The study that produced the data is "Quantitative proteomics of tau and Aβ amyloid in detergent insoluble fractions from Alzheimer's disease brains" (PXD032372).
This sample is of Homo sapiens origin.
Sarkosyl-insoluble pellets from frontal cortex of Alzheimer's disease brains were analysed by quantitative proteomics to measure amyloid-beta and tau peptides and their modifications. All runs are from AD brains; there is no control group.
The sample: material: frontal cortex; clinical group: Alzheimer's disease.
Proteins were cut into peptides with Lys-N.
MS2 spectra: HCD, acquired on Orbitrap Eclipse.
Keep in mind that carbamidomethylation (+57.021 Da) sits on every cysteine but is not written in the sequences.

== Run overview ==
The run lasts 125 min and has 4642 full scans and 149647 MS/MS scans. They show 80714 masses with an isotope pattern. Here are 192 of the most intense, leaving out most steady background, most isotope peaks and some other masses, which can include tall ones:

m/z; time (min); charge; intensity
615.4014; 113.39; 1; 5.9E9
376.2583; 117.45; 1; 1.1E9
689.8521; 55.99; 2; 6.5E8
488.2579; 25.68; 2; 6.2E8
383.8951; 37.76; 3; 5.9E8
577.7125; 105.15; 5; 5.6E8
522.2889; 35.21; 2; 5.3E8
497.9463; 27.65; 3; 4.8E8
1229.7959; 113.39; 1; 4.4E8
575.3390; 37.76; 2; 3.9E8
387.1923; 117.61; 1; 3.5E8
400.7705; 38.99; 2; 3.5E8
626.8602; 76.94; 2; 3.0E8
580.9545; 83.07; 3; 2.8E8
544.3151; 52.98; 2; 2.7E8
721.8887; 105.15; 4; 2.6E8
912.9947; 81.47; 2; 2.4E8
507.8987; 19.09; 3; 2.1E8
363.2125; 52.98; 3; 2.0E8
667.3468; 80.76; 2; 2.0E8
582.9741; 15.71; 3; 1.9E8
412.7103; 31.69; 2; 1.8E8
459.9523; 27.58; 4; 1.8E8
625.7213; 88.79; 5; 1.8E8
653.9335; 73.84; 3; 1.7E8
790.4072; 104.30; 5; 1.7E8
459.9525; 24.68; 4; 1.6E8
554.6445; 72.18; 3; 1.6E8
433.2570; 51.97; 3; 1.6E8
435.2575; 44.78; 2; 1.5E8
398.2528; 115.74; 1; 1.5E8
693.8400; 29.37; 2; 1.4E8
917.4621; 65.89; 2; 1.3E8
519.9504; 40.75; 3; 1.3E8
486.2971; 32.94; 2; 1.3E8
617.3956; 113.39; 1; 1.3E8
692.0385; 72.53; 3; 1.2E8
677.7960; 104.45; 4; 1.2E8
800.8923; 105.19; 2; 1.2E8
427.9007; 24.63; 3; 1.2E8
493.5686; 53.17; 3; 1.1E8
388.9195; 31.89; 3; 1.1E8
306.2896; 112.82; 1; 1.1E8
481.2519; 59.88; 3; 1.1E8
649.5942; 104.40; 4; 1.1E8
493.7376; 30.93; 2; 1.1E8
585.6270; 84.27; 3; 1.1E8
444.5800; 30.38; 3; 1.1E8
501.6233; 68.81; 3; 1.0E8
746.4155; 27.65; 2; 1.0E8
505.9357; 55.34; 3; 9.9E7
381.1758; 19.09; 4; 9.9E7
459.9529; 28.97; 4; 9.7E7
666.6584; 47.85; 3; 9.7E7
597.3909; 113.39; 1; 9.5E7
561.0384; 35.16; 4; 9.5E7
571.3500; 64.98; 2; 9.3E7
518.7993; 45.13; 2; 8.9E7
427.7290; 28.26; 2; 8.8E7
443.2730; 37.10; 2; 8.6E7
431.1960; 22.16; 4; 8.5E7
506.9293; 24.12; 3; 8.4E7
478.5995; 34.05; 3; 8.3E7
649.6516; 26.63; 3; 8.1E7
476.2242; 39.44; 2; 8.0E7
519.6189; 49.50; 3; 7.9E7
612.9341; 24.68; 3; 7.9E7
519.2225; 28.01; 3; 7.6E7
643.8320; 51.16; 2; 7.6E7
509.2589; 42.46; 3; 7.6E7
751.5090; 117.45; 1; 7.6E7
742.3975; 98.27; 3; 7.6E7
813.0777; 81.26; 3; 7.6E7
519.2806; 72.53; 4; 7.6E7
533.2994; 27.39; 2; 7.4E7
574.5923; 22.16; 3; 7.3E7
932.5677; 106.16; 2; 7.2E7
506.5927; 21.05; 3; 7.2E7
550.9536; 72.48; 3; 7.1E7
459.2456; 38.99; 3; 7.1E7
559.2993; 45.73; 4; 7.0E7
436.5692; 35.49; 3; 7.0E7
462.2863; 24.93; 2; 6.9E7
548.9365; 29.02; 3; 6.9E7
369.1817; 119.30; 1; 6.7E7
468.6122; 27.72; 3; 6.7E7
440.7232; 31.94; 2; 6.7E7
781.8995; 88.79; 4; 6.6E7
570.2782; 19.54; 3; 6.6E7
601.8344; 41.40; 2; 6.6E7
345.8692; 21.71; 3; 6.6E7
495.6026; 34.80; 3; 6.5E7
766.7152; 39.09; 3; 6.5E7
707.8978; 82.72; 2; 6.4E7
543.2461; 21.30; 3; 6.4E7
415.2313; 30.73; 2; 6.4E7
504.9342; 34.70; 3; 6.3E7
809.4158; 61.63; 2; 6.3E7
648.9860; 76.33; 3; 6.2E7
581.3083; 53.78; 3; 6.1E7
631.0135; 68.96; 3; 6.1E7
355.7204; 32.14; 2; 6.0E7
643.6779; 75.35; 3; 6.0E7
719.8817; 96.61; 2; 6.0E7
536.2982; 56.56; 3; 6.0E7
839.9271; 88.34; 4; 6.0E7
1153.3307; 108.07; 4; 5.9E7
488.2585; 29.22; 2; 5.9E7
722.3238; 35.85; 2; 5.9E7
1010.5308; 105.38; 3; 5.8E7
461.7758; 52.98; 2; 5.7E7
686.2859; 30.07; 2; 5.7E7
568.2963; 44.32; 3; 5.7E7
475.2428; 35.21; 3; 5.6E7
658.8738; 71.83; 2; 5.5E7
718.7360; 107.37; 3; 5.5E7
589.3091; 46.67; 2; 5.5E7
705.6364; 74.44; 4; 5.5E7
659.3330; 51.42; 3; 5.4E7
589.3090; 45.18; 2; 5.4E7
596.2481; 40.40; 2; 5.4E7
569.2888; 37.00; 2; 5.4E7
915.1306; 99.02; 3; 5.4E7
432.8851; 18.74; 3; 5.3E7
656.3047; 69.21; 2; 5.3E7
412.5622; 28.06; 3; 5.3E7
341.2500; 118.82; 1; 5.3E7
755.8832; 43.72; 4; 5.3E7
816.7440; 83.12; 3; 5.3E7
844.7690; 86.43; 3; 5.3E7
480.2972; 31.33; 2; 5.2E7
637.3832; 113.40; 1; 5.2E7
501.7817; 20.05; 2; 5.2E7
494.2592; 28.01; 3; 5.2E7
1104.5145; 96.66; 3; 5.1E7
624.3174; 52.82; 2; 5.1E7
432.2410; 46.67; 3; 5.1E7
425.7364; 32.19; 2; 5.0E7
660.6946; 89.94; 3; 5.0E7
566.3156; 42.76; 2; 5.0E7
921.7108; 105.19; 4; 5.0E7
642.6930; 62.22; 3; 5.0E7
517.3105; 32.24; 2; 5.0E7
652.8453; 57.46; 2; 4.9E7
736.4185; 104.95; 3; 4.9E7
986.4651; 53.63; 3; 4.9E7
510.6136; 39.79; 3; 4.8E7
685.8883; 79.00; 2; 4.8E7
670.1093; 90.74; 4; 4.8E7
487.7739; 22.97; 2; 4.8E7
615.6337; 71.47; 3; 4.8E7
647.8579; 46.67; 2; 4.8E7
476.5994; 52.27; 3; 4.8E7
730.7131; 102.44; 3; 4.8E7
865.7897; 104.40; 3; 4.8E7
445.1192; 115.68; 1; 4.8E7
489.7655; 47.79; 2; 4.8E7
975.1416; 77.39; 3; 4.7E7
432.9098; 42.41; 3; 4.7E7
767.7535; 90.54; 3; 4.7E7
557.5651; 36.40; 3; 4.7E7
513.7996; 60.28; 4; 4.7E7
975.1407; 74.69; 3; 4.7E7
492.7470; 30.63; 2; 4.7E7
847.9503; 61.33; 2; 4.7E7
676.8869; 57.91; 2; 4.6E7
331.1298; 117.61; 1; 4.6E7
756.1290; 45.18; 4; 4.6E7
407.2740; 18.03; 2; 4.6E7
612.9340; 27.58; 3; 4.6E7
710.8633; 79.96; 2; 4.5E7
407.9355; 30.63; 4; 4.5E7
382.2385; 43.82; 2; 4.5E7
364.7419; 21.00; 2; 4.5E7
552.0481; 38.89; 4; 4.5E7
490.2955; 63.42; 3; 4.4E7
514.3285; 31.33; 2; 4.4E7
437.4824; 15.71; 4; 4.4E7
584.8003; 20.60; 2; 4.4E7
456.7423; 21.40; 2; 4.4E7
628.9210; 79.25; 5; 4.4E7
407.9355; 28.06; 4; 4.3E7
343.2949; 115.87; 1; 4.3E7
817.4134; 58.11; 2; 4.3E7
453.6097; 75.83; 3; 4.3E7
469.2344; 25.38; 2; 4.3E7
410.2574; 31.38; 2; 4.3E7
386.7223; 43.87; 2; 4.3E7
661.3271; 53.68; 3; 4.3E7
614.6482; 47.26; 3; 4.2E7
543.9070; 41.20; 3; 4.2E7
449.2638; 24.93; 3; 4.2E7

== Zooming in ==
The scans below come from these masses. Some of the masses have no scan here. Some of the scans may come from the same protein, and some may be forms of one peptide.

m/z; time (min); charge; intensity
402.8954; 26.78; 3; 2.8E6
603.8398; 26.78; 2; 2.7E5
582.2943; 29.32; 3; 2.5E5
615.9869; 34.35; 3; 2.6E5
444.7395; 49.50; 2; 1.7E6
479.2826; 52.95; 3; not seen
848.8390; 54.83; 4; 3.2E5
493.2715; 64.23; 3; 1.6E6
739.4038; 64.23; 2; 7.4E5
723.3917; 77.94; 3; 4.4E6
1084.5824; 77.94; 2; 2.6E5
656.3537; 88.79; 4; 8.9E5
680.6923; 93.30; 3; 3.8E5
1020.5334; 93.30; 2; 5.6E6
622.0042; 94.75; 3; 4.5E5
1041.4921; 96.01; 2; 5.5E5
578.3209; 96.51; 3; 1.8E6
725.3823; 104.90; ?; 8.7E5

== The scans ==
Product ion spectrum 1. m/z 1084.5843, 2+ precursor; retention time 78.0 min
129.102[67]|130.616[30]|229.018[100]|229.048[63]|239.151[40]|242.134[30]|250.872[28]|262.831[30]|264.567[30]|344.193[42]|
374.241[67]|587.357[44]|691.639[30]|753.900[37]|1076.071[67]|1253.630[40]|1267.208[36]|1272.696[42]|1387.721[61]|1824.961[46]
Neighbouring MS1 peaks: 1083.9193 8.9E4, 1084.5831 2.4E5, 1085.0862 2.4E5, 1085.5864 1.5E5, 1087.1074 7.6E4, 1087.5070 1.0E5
Possible identities:
  KQSPINIDEDLTQVNVNLK, 0.90
Source protein: Receptor-type tyrosine-protein phosphatase zeta (PTPRZ1, P23471)
Interpreted peaks: 129.102 is y1-H2O, 239.151 is b2-H2O, 344.193 is b3, 374.241 is y3, 587.357 is y5, 1076.071 is prec-NH3++, 1253.630 is b11, 1272.696 is y11, 1387.721 is y12, 1824.961 is y16

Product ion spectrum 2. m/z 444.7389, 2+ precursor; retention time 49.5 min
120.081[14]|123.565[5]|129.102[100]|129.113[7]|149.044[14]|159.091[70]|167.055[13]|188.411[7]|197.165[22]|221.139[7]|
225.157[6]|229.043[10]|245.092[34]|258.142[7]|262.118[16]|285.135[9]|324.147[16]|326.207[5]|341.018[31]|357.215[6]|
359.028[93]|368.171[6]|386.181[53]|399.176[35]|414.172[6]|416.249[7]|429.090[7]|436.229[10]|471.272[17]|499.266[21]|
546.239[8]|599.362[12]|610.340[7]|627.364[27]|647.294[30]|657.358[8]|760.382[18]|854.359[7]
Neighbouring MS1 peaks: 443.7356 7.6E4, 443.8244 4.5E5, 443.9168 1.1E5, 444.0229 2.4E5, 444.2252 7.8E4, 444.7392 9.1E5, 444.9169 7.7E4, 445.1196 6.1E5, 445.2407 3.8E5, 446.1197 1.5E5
Possible identities:
  KITFHWG, 0.98
Source protein: Receptor-type tyrosine-protein phosphatase zeta (PTPRZ1, P23471)
Interpreted peaks: 120.081 is F immonium, 159.091 is W immonium, 225.157 is b2-NH3, 262.118 is y2, 324.147 is y5++, 326.207 is b3-NH3, 368.171 is internal TFH-H2O, 386.181 is internal TFH, 399.176 is y3, 436.229 is prec-NH3++, 499.266 is internal ITFH, 546.239 is y4, 599.362 is a5, 610.340 is b5-NH3, 627.364 is b5, 647.294 is y5, 760.382 is y6

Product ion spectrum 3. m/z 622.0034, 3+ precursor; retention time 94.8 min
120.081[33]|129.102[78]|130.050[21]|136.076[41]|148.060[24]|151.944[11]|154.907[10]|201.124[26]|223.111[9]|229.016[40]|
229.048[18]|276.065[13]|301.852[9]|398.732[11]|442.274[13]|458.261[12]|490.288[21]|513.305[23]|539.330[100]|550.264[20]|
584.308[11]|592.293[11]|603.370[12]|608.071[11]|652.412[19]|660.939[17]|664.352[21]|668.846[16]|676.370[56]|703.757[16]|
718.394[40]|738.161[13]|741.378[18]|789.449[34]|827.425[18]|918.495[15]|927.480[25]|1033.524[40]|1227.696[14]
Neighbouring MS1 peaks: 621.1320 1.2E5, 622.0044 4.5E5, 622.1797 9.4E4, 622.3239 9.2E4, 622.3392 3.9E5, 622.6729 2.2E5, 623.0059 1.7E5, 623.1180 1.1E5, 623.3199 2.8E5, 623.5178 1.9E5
Possible identities:
  KAALEYLEDIDLKTLE, 0.99
Source protein: Peroxiredoxin-like 2A (PRXL2A, Q9BRX8)
Interpreted peaks: 130.050 is y1-H2O, 136.076 is Y immonium, 148.060 is y1, 458.261 is internal DLKT, 490.288 is y4, 513.305 is b5, 603.370 is y5, 676.370 is b6, 718.394 is y6, 789.449 is b7, 918.495 is b8, 1033.524 is b9

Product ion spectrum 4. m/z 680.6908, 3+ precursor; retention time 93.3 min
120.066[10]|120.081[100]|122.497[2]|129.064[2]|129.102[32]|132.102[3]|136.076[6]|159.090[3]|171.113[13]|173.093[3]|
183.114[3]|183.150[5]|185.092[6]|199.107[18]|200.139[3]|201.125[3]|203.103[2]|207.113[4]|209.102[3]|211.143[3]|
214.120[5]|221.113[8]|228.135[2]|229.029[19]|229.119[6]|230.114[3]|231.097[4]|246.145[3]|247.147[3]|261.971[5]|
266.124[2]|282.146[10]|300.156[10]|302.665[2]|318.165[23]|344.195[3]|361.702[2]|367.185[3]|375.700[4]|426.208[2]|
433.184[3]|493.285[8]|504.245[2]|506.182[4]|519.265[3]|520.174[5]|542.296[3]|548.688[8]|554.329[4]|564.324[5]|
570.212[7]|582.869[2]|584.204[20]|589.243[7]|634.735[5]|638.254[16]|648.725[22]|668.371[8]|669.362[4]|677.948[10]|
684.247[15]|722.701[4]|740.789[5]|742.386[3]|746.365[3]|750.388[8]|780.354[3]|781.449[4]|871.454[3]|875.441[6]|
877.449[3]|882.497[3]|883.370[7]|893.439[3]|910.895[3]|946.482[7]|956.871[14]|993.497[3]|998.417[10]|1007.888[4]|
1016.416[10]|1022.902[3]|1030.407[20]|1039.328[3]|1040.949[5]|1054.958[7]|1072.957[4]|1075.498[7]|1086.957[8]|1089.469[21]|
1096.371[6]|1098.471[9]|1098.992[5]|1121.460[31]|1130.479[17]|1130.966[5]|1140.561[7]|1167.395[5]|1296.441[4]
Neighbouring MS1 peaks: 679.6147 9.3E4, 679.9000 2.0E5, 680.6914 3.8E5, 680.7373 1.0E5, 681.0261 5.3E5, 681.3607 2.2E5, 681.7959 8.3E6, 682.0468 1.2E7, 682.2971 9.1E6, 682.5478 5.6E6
Possible identities:
  KQSPINIDEDLTQVNVNL, 0.90
Source protein: Receptor-type tyrosine-protein phosphatase zeta (PTPRZ1, P23471)
Interpreted peaks: 120.081 is b2-H2O++, 132.102 is y1, 228.135 is y2-H2O, 229.119 is y2-NH3, 246.145 is y2, 344.195 is b3, 554.329 is b5, 668.371 is b6, 669.362 is y6-NH3, 781.449 is b7, 882.497 is y8-H2O, 946.482 is b17-NH3++, 1140.561 is b10

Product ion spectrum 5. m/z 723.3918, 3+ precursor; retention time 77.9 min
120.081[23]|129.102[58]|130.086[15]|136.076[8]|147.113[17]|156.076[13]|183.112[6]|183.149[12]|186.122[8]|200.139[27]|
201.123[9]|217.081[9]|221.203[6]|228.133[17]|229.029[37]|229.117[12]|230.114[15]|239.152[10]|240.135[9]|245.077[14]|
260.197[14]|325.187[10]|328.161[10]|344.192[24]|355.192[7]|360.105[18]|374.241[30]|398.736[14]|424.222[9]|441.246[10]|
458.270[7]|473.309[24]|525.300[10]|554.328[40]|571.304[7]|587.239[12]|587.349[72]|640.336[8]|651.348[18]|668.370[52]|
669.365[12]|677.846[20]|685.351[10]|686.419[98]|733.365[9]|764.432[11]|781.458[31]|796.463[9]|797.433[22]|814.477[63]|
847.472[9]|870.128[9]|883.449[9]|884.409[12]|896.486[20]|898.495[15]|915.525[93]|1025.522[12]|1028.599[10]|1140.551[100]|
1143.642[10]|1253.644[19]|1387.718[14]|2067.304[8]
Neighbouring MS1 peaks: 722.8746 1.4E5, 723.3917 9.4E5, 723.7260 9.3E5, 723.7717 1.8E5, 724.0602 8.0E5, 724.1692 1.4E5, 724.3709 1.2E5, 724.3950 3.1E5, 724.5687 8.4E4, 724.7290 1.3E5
The same neutral mass as scan 1, in a different charge state and at about the same time. Recurring here: scan 1's b3, b11, y3, y5 and y12.
Possible identities:
  KQSPINIDEDLTQVNVNLK, 0.99
Source protein: Receptor-type tyrosine-protein phosphatase zeta (PTPRZ1, P23471)
Interpreted peaks: 120.081 is b2-H2O++, 129.102 is y1-H2O, 130.086 is y1-NH3, 147.113 is y1, 200.139 is internal IN-CO, 201.123 is internal ID-CO, 217.081 is internal DE-CO, 228.133 is internal IN, 229.117 is internal ID, 230.114 is internal TQ, 239.152 is b2-H2O, 240.135 is b2-NH3, 245.077 is internal DE, 260.197 is y2, 325.187 is internal PIN, 328.161 is internal NVN, 344.192 is b3, 360.105 is internal DED, 374.241 is y3, 424.222 is b4-NH3, 441.246 is b4, 458.270 is y8++, 473.309 is y4, 554.328 is b5, 587.349 is y5, 651.348 is b6-NH3, 668.370 is b6, 677.846 is b12++, 685.351 is y12-H2O++, 686.419 is y6, 733.365 is b13-NH3++, 764.432 is b7-NH3, 781.458 is b7, 814.477 is y7, 896.486 is b8, 898.495 is y8-NH3, 915.525 is y8, 1025.522 is b9, 1028.599 is y9, 1140.551 is b10, 1143.642 is y10, 1253.644 is b11, 1387.718 is y12

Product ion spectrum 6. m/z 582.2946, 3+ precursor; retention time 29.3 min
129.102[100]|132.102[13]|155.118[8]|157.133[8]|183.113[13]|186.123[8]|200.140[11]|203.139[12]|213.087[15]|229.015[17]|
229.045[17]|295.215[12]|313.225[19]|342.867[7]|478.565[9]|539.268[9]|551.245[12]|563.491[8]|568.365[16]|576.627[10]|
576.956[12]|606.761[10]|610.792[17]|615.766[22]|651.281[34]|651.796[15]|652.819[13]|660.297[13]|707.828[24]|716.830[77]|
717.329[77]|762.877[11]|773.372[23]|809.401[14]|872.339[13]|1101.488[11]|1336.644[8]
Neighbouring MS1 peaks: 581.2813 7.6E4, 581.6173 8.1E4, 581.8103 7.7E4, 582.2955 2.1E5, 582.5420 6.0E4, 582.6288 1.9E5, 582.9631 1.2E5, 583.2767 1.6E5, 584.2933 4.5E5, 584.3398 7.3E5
Possible identities:
  KALPDSGEDRDTKEAL, 0.90
Source protein: Striatin (STRN, O43815)
Interpreted peaks: 132.102 is y1, 183.113 is b2-NH3, 200.140 is b2, 203.139 is y2, 295.215 is b3-H2O, 313.225 is b3, 576.627 is prec-NH3+++, 576.956 is prec-NH3+++ isotope, 610.792 is y11++, 707.828 is y13-H2O++, 716.830 is y13++, 717.329 is y13++ isotope, 762.877 is b14-H2O++, 773.372 is y14++

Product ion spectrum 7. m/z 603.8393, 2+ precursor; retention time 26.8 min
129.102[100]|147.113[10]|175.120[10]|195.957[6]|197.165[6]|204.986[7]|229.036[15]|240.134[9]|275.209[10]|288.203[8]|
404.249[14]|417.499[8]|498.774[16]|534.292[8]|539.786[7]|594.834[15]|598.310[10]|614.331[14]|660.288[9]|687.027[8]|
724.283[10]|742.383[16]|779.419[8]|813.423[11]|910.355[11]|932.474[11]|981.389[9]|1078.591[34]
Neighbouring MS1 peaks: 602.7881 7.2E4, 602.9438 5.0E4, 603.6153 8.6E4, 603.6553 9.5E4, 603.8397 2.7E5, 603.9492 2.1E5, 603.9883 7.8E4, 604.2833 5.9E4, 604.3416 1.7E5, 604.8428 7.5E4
Possible identities:
  KGEIFLDEKK, 0.99
Source protein: Peroxiredoxin-like 2A (PRXL2A, Q9BRX8)
Interpreted peaks: 129.102 is y1-H2O, 147.113 is y1, 275.209 is y2, 404.249 is y3, 539.786 is y9++, 594.834 is prec-H2O++, 779.419 is y6, 932.474 is b8, 1078.591 is y9

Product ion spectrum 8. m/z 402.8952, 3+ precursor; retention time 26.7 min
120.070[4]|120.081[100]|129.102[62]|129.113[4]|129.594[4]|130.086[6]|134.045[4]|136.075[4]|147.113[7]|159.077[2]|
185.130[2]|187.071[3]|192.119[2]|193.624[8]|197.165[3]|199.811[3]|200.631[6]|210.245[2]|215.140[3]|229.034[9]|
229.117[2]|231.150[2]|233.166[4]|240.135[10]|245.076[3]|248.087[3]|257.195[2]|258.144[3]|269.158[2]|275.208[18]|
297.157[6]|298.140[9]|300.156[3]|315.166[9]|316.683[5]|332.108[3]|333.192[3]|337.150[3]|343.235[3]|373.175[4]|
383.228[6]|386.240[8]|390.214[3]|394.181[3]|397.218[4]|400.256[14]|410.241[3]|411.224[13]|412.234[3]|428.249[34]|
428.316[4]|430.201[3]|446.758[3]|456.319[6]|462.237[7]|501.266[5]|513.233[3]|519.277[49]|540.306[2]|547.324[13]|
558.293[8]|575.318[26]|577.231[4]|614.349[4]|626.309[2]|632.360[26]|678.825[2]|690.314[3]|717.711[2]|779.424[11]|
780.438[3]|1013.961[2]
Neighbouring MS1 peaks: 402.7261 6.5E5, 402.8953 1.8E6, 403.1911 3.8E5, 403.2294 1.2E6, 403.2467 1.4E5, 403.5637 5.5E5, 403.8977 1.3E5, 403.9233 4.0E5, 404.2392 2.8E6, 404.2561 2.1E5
Same neutral mass as scan 7, in a different charge state and at about the same time. Shared peaks include that scan's y1, y2 and y6.
Possible identities:
  KGEIFLDEKK, 0.99
Source protein: Peroxiredoxin-like 2A (PRXL2A, Q9BRX8)
Interpreted peaks: 120.081 is F immonium, 129.102 is y1-H2O, 129.594 is y2-NH3++, 130.086 is y1-NH3, 147.113 is y1, 159.077 is internal GE-CO, 187.071 is internal GE, 193.624 is y3-H2O++, 229.117 is internal LD, 240.135 is internal EK-H2O, 245.076 is internal DE, 257.195 is y2-H2O, 258.144 is internal EK, 275.208 is y2, 297.157 is b3-H2O, 298.140 is b3-NH3, 300.156 is internal GEI, 315.166 is b3, 316.683 is y5++, 386.240 is y3-H2O, 390.214 is y6++, 397.218 is prec-NH3+++, 400.256 is a4, 410.241 is b4-H2O, 411.224 is b4-NH3, 428.249 is b4, 446.758 is y7++, 501.266 is y4-H2O, 519.277 is y4, 547.324 is a5, 558.293 is b5-NH3, 575.318 is b5, 614.349 is y5-H2O, 632.360 is y5, 779.424 is y6

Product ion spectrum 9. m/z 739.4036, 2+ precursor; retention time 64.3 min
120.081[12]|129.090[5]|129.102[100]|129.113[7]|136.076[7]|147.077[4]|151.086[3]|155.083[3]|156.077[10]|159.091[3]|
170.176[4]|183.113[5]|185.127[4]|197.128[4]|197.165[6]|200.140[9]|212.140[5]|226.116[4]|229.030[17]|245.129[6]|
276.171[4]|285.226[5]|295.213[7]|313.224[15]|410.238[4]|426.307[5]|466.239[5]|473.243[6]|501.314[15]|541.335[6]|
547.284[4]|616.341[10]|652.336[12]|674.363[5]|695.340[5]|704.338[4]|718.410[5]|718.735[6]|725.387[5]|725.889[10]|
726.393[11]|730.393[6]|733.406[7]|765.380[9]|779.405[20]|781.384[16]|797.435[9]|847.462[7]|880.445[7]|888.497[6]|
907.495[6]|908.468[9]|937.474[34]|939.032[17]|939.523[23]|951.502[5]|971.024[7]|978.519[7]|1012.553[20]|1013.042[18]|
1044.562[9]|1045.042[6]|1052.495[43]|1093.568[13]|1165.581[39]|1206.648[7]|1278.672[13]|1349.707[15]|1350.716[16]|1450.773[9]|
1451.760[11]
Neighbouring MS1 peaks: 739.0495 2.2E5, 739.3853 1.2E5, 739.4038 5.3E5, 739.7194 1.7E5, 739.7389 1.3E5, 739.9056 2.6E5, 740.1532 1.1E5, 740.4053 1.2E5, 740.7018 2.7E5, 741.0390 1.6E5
Possible identities:
  KAIIDGVESVSRFG, 0.99
Source protein: Receptor-type tyrosine-protein phosphatase zeta (PTPRZ1, P23471)
Interpreted peaks: 120.081 is F immonium, 129.113 is R immonium, 183.113 is b2-NH3, 200.140 is b2, 285.226 is a3, 295.213 is b3-H2O, 313.224 is b3, 426.307 is b4, 466.239 is y4, 541.335 is b5, 652.336 is y6, 730.393 is prec-H2O++, 781.384 is y7, 880.445 is y8, 937.474 is y9, 1012.553 is b10, 1052.495 is y10, 1165.581 is y11, 1278.672 is y12, 1349.707 is y13, 1350.716 is y13 isotope

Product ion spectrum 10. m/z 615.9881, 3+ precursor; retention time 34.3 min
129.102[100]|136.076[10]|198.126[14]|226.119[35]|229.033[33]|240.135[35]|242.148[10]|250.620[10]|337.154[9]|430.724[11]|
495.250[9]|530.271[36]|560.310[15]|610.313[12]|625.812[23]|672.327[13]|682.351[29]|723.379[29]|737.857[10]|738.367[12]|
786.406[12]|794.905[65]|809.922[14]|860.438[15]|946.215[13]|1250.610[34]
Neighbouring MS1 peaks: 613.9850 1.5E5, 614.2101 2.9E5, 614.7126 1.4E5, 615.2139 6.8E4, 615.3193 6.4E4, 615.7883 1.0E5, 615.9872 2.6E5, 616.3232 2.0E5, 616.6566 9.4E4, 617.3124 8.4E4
Possible identities:
  KEPQISTTTHYNRIGT, 0.90
Source protein: Receptor-type tyrosine-protein phosphatase zeta (PTPRZ1, P23471)
Interpreted peaks: 136.076 is Y immonium, 198.126 is internal PQ-CO, 226.119 is internal PQ, 240.135 is b2-H2O, 242.148 is internal QI, 430.724 is y7++, 530.271 is y14+++, 560.310 is y5, 610.313 is prec-NH3+++, 625.812 is y11++, 682.351 is y12++, 723.379 is y6, 737.857 is y13-NH3++, 786.406 is y14-NH3++, 794.905 is y14++, 860.438 is y7, 1250.610 is y11

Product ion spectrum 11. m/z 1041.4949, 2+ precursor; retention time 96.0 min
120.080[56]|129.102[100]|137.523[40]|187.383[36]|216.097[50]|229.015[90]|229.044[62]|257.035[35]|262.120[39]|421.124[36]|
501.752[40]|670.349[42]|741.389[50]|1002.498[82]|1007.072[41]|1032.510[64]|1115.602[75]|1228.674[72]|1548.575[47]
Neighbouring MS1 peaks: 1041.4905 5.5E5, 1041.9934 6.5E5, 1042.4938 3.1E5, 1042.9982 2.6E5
Possible identities:
  KNENLAANFLLSQNFDDE, 0.90
Source protein: UV excision repair protein RAD23 homolog A (RAD23A, P54725)
Interpreted peaks: 120.080 is F immonium, 501.752 is b9++, 670.349 is b6, 741.389 is b7, 1002.498 is b9, 1228.674 is b11

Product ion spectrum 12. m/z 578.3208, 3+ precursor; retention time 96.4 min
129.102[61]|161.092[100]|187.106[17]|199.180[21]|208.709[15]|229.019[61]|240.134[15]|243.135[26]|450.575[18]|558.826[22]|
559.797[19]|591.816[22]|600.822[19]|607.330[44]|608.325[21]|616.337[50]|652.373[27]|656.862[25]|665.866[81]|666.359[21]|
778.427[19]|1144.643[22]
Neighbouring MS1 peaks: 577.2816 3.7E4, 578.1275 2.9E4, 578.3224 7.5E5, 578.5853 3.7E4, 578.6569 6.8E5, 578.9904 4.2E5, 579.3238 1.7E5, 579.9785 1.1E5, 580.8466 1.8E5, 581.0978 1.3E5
Possible identities:
  KEFGDKVNLLSVLEAA, 0.90
Source protein: Peroxiredoxin-like 2A (PRXL2A, Q9BRX8)
Interpreted peaks: 161.092 is y2, 187.106 is internal SV, 240.134 is b2-H2O, 243.135 is internal LE, 607.330 is b11-H2O++, 616.337 is b11++, 656.862 is b12-H2O++, 665.866 is b12++, 778.427 is b14-NH3++, 1144.643 is b10

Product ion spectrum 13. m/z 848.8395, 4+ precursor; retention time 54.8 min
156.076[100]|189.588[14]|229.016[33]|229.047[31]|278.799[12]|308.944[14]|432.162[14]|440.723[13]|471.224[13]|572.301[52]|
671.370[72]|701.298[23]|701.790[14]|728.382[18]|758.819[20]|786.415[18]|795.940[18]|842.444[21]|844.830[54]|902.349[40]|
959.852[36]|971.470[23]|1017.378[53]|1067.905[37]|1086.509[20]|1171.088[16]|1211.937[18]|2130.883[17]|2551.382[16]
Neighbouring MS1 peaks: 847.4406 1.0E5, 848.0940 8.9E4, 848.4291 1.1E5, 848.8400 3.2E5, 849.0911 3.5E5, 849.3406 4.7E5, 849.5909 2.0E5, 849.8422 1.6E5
Possible identities:
  KSDAGLVGGGEDGDTDDDGDDDDDDRGSDGLSIH, 0.90
Source protein: Receptor-type tyrosine-protein phosphatase zeta (PTPRZ1, P23471)
Interpreted peaks: 156.076 is y1, 572.301 is b6, 671.370 is b7, 701.298 is y13++, 728.382 is b8, 758.819 is y14++, 842.444 is b10, 844.830 is y16++, 902.349 is y17++, 959.852 is y18++, 971.470 is b11, 1017.378 is y19++, 1067.905 is y20++, 1086.509 is b12

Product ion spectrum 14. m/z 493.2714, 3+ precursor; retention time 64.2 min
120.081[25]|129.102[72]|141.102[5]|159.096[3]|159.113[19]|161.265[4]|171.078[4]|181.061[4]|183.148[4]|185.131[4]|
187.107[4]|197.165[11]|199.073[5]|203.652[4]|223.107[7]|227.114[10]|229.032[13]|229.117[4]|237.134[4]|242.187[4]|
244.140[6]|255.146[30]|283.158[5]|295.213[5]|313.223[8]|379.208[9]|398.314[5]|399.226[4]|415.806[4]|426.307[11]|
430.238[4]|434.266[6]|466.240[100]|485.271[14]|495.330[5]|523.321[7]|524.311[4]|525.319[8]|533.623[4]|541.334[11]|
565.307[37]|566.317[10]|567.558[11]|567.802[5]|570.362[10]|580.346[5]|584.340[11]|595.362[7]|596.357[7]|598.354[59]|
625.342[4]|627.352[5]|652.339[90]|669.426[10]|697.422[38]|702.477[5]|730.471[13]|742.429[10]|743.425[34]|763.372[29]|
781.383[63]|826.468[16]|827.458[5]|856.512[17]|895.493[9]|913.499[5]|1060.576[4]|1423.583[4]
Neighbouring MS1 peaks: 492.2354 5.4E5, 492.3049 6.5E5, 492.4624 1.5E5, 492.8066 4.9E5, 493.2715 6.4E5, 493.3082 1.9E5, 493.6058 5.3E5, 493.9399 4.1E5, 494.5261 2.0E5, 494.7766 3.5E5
Same neutral mass as scan 9, in a different charge state and at about the same time. Recurring here: that scan's b3, b4, b5, y4, y6 and y7.
Possible identities:
  KAIIDGVESVSRFG, 0.99
Source protein: Receptor-type tyrosine-protein phosphatase zeta (PTPRZ1, P23471)
Interpreted peaks: 120.081 is F immonium, 159.113 is internal SV-CO, 187.107 is internal SV, 223.107 is y2, 229.117 is internal ID, 244.140 is internal SR, 283.158 is y5++, 295.213 is b3-H2O, 313.223 is b3, 379.208 is y3, 398.314 is a4, 399.226 is internal IIDG, 426.307 is b4, 430.238 is internal SVSR, 466.240 is y4, 523.321 is b5-H2O, 524.311 is b5-NH3, 541.334 is b5, 565.307 is y5, 570.362 is a6, 580.346 is b6-H2O, 598.354 is b6, 652.339 is y6, 669.426 is a7, 697.422 is b7, 763.372 is y7-H2O, 781.383 is y7, 826.468 is b8, 895.493 is b9-H2O, 913.499 is b9

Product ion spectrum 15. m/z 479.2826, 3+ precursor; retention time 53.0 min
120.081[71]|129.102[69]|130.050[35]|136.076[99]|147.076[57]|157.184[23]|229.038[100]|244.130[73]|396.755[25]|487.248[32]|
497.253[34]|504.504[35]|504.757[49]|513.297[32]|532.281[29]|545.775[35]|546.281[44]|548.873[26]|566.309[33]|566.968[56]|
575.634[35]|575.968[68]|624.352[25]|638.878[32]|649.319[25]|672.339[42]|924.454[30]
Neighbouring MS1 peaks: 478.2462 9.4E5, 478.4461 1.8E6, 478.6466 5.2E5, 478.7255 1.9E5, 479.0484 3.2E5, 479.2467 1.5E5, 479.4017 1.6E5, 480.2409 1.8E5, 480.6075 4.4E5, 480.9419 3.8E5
Possible identities: unassigned

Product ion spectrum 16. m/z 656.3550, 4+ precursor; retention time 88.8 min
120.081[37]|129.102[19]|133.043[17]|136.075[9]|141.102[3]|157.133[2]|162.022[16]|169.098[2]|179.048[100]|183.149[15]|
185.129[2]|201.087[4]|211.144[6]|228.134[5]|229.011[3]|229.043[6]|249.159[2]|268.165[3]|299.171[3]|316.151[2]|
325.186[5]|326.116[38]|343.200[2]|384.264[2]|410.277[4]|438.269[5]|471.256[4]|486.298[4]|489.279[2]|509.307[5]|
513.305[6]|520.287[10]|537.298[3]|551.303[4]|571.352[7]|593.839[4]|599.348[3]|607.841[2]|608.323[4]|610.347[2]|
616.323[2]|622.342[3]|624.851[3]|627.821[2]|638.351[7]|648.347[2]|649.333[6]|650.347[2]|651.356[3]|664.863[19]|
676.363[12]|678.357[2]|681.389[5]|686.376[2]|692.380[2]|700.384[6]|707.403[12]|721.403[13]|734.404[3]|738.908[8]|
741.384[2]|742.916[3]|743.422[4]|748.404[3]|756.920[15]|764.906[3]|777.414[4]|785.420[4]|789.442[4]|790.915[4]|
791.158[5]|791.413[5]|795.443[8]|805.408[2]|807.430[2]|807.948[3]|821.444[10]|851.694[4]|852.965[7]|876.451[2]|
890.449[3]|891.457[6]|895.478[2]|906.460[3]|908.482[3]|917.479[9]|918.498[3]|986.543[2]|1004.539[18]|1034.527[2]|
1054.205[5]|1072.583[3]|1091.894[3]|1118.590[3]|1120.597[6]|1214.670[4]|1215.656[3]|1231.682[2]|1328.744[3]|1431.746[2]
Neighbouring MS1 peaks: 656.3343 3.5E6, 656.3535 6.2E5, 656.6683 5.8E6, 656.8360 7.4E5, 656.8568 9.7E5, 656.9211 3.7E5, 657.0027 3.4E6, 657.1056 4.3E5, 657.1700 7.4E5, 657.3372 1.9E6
Against scan 3, the neutral mass is about 758.40 Da heavier. The peaks in common include scan 3's b5, b6, b7 and b8. Moved by the same mass: that scan's y1 to 906.460 (y7 here).
Possible identities:
  KAALEYLEDIDLKTLEKEPRTF, 0.99
Source protein: Peroxiredoxin-like 2A (PRXL2A, Q9BRX8)
Interpreted peaks: 120.081 is F immonium, 136.075 is Y immonium, 384.264 is b4, 513.305 is b5, 520.287 is y4, 624.851 is y10++, 649.333 is y5, 676.363 is b6, 681.389 is y11++, 738.908 is y12++, 742.916 is b13-H2O++, 743.422 is b13-H2O++ isotope, 777.414 is y6, 789.442 is b7, 795.443 is y13++, 852.965 is y14++, 906.460 is y7, 908.482 is y15-H2O++, 917.479 is y15++, 918.498 is b8, 1120.597 is y9, 1231.682 is y10-NH3

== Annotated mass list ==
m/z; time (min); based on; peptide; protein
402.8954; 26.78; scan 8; KGEIFLDEKK; PRXL2A
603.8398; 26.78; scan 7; KGEIFLDEKK; PRXL2A
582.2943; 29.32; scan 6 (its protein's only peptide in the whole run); KALPDSGEDRDTKEAL; STRN (rests on one peptide)
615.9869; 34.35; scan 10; KEPQISTTTHYNRIGT; PTPRZ1
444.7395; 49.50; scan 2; KITFHWG; PTPRZ1
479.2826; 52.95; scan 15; no label; -
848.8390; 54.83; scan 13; KSDAGLVGGGEDGDTDDDGDDDDDDRGSDGLSIH; PTPRZ1
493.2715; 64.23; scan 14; KAIIDGVESVSRFG; PTPRZ1
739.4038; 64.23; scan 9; KAIIDGVESVSRFG; PTPRZ1
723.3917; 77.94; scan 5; KQSPINIDEDLTQVNVNLK; PTPRZ1
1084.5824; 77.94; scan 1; KQSPINIDEDLTQVNVNLK; PTPRZ1
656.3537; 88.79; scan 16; KAALEYLEDIDLKTLEKEPRTF; PRXL2A
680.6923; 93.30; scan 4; KQSPINIDEDLTQVNVNL; PTPRZ1
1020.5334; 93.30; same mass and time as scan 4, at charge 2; KQSPINIDEDLTQVNVNL; PTPRZ1
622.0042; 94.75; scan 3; KAALEYLEDIDLKTLE; PRXL2A
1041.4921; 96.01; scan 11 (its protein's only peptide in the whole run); KNENLAANFLLSQNFDDE; RAD23A (rests on one peptide)
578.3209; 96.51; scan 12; KEFGDKVNLLSVLEAA; PRXL2A
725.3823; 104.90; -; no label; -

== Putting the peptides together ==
- Scans 1, 2, 4, 5, 9, 10, 13 and 14: 6 peptides of Receptor-type tyrosine-protein phosphatase zeta (PTPRZ1, P23471). These scans cover residues 60-78, 125-131, 194-207, 457-472 and 1407-1440 of its 2315 residues.
- Scans 3, 7, 8, 12 and 16: 4 peptides of Peroxiredoxin-like 2A (PRXL2A, Q9BRX8). These scans cover residues 43-64, 129-138 and 201-216 of its 229 residues.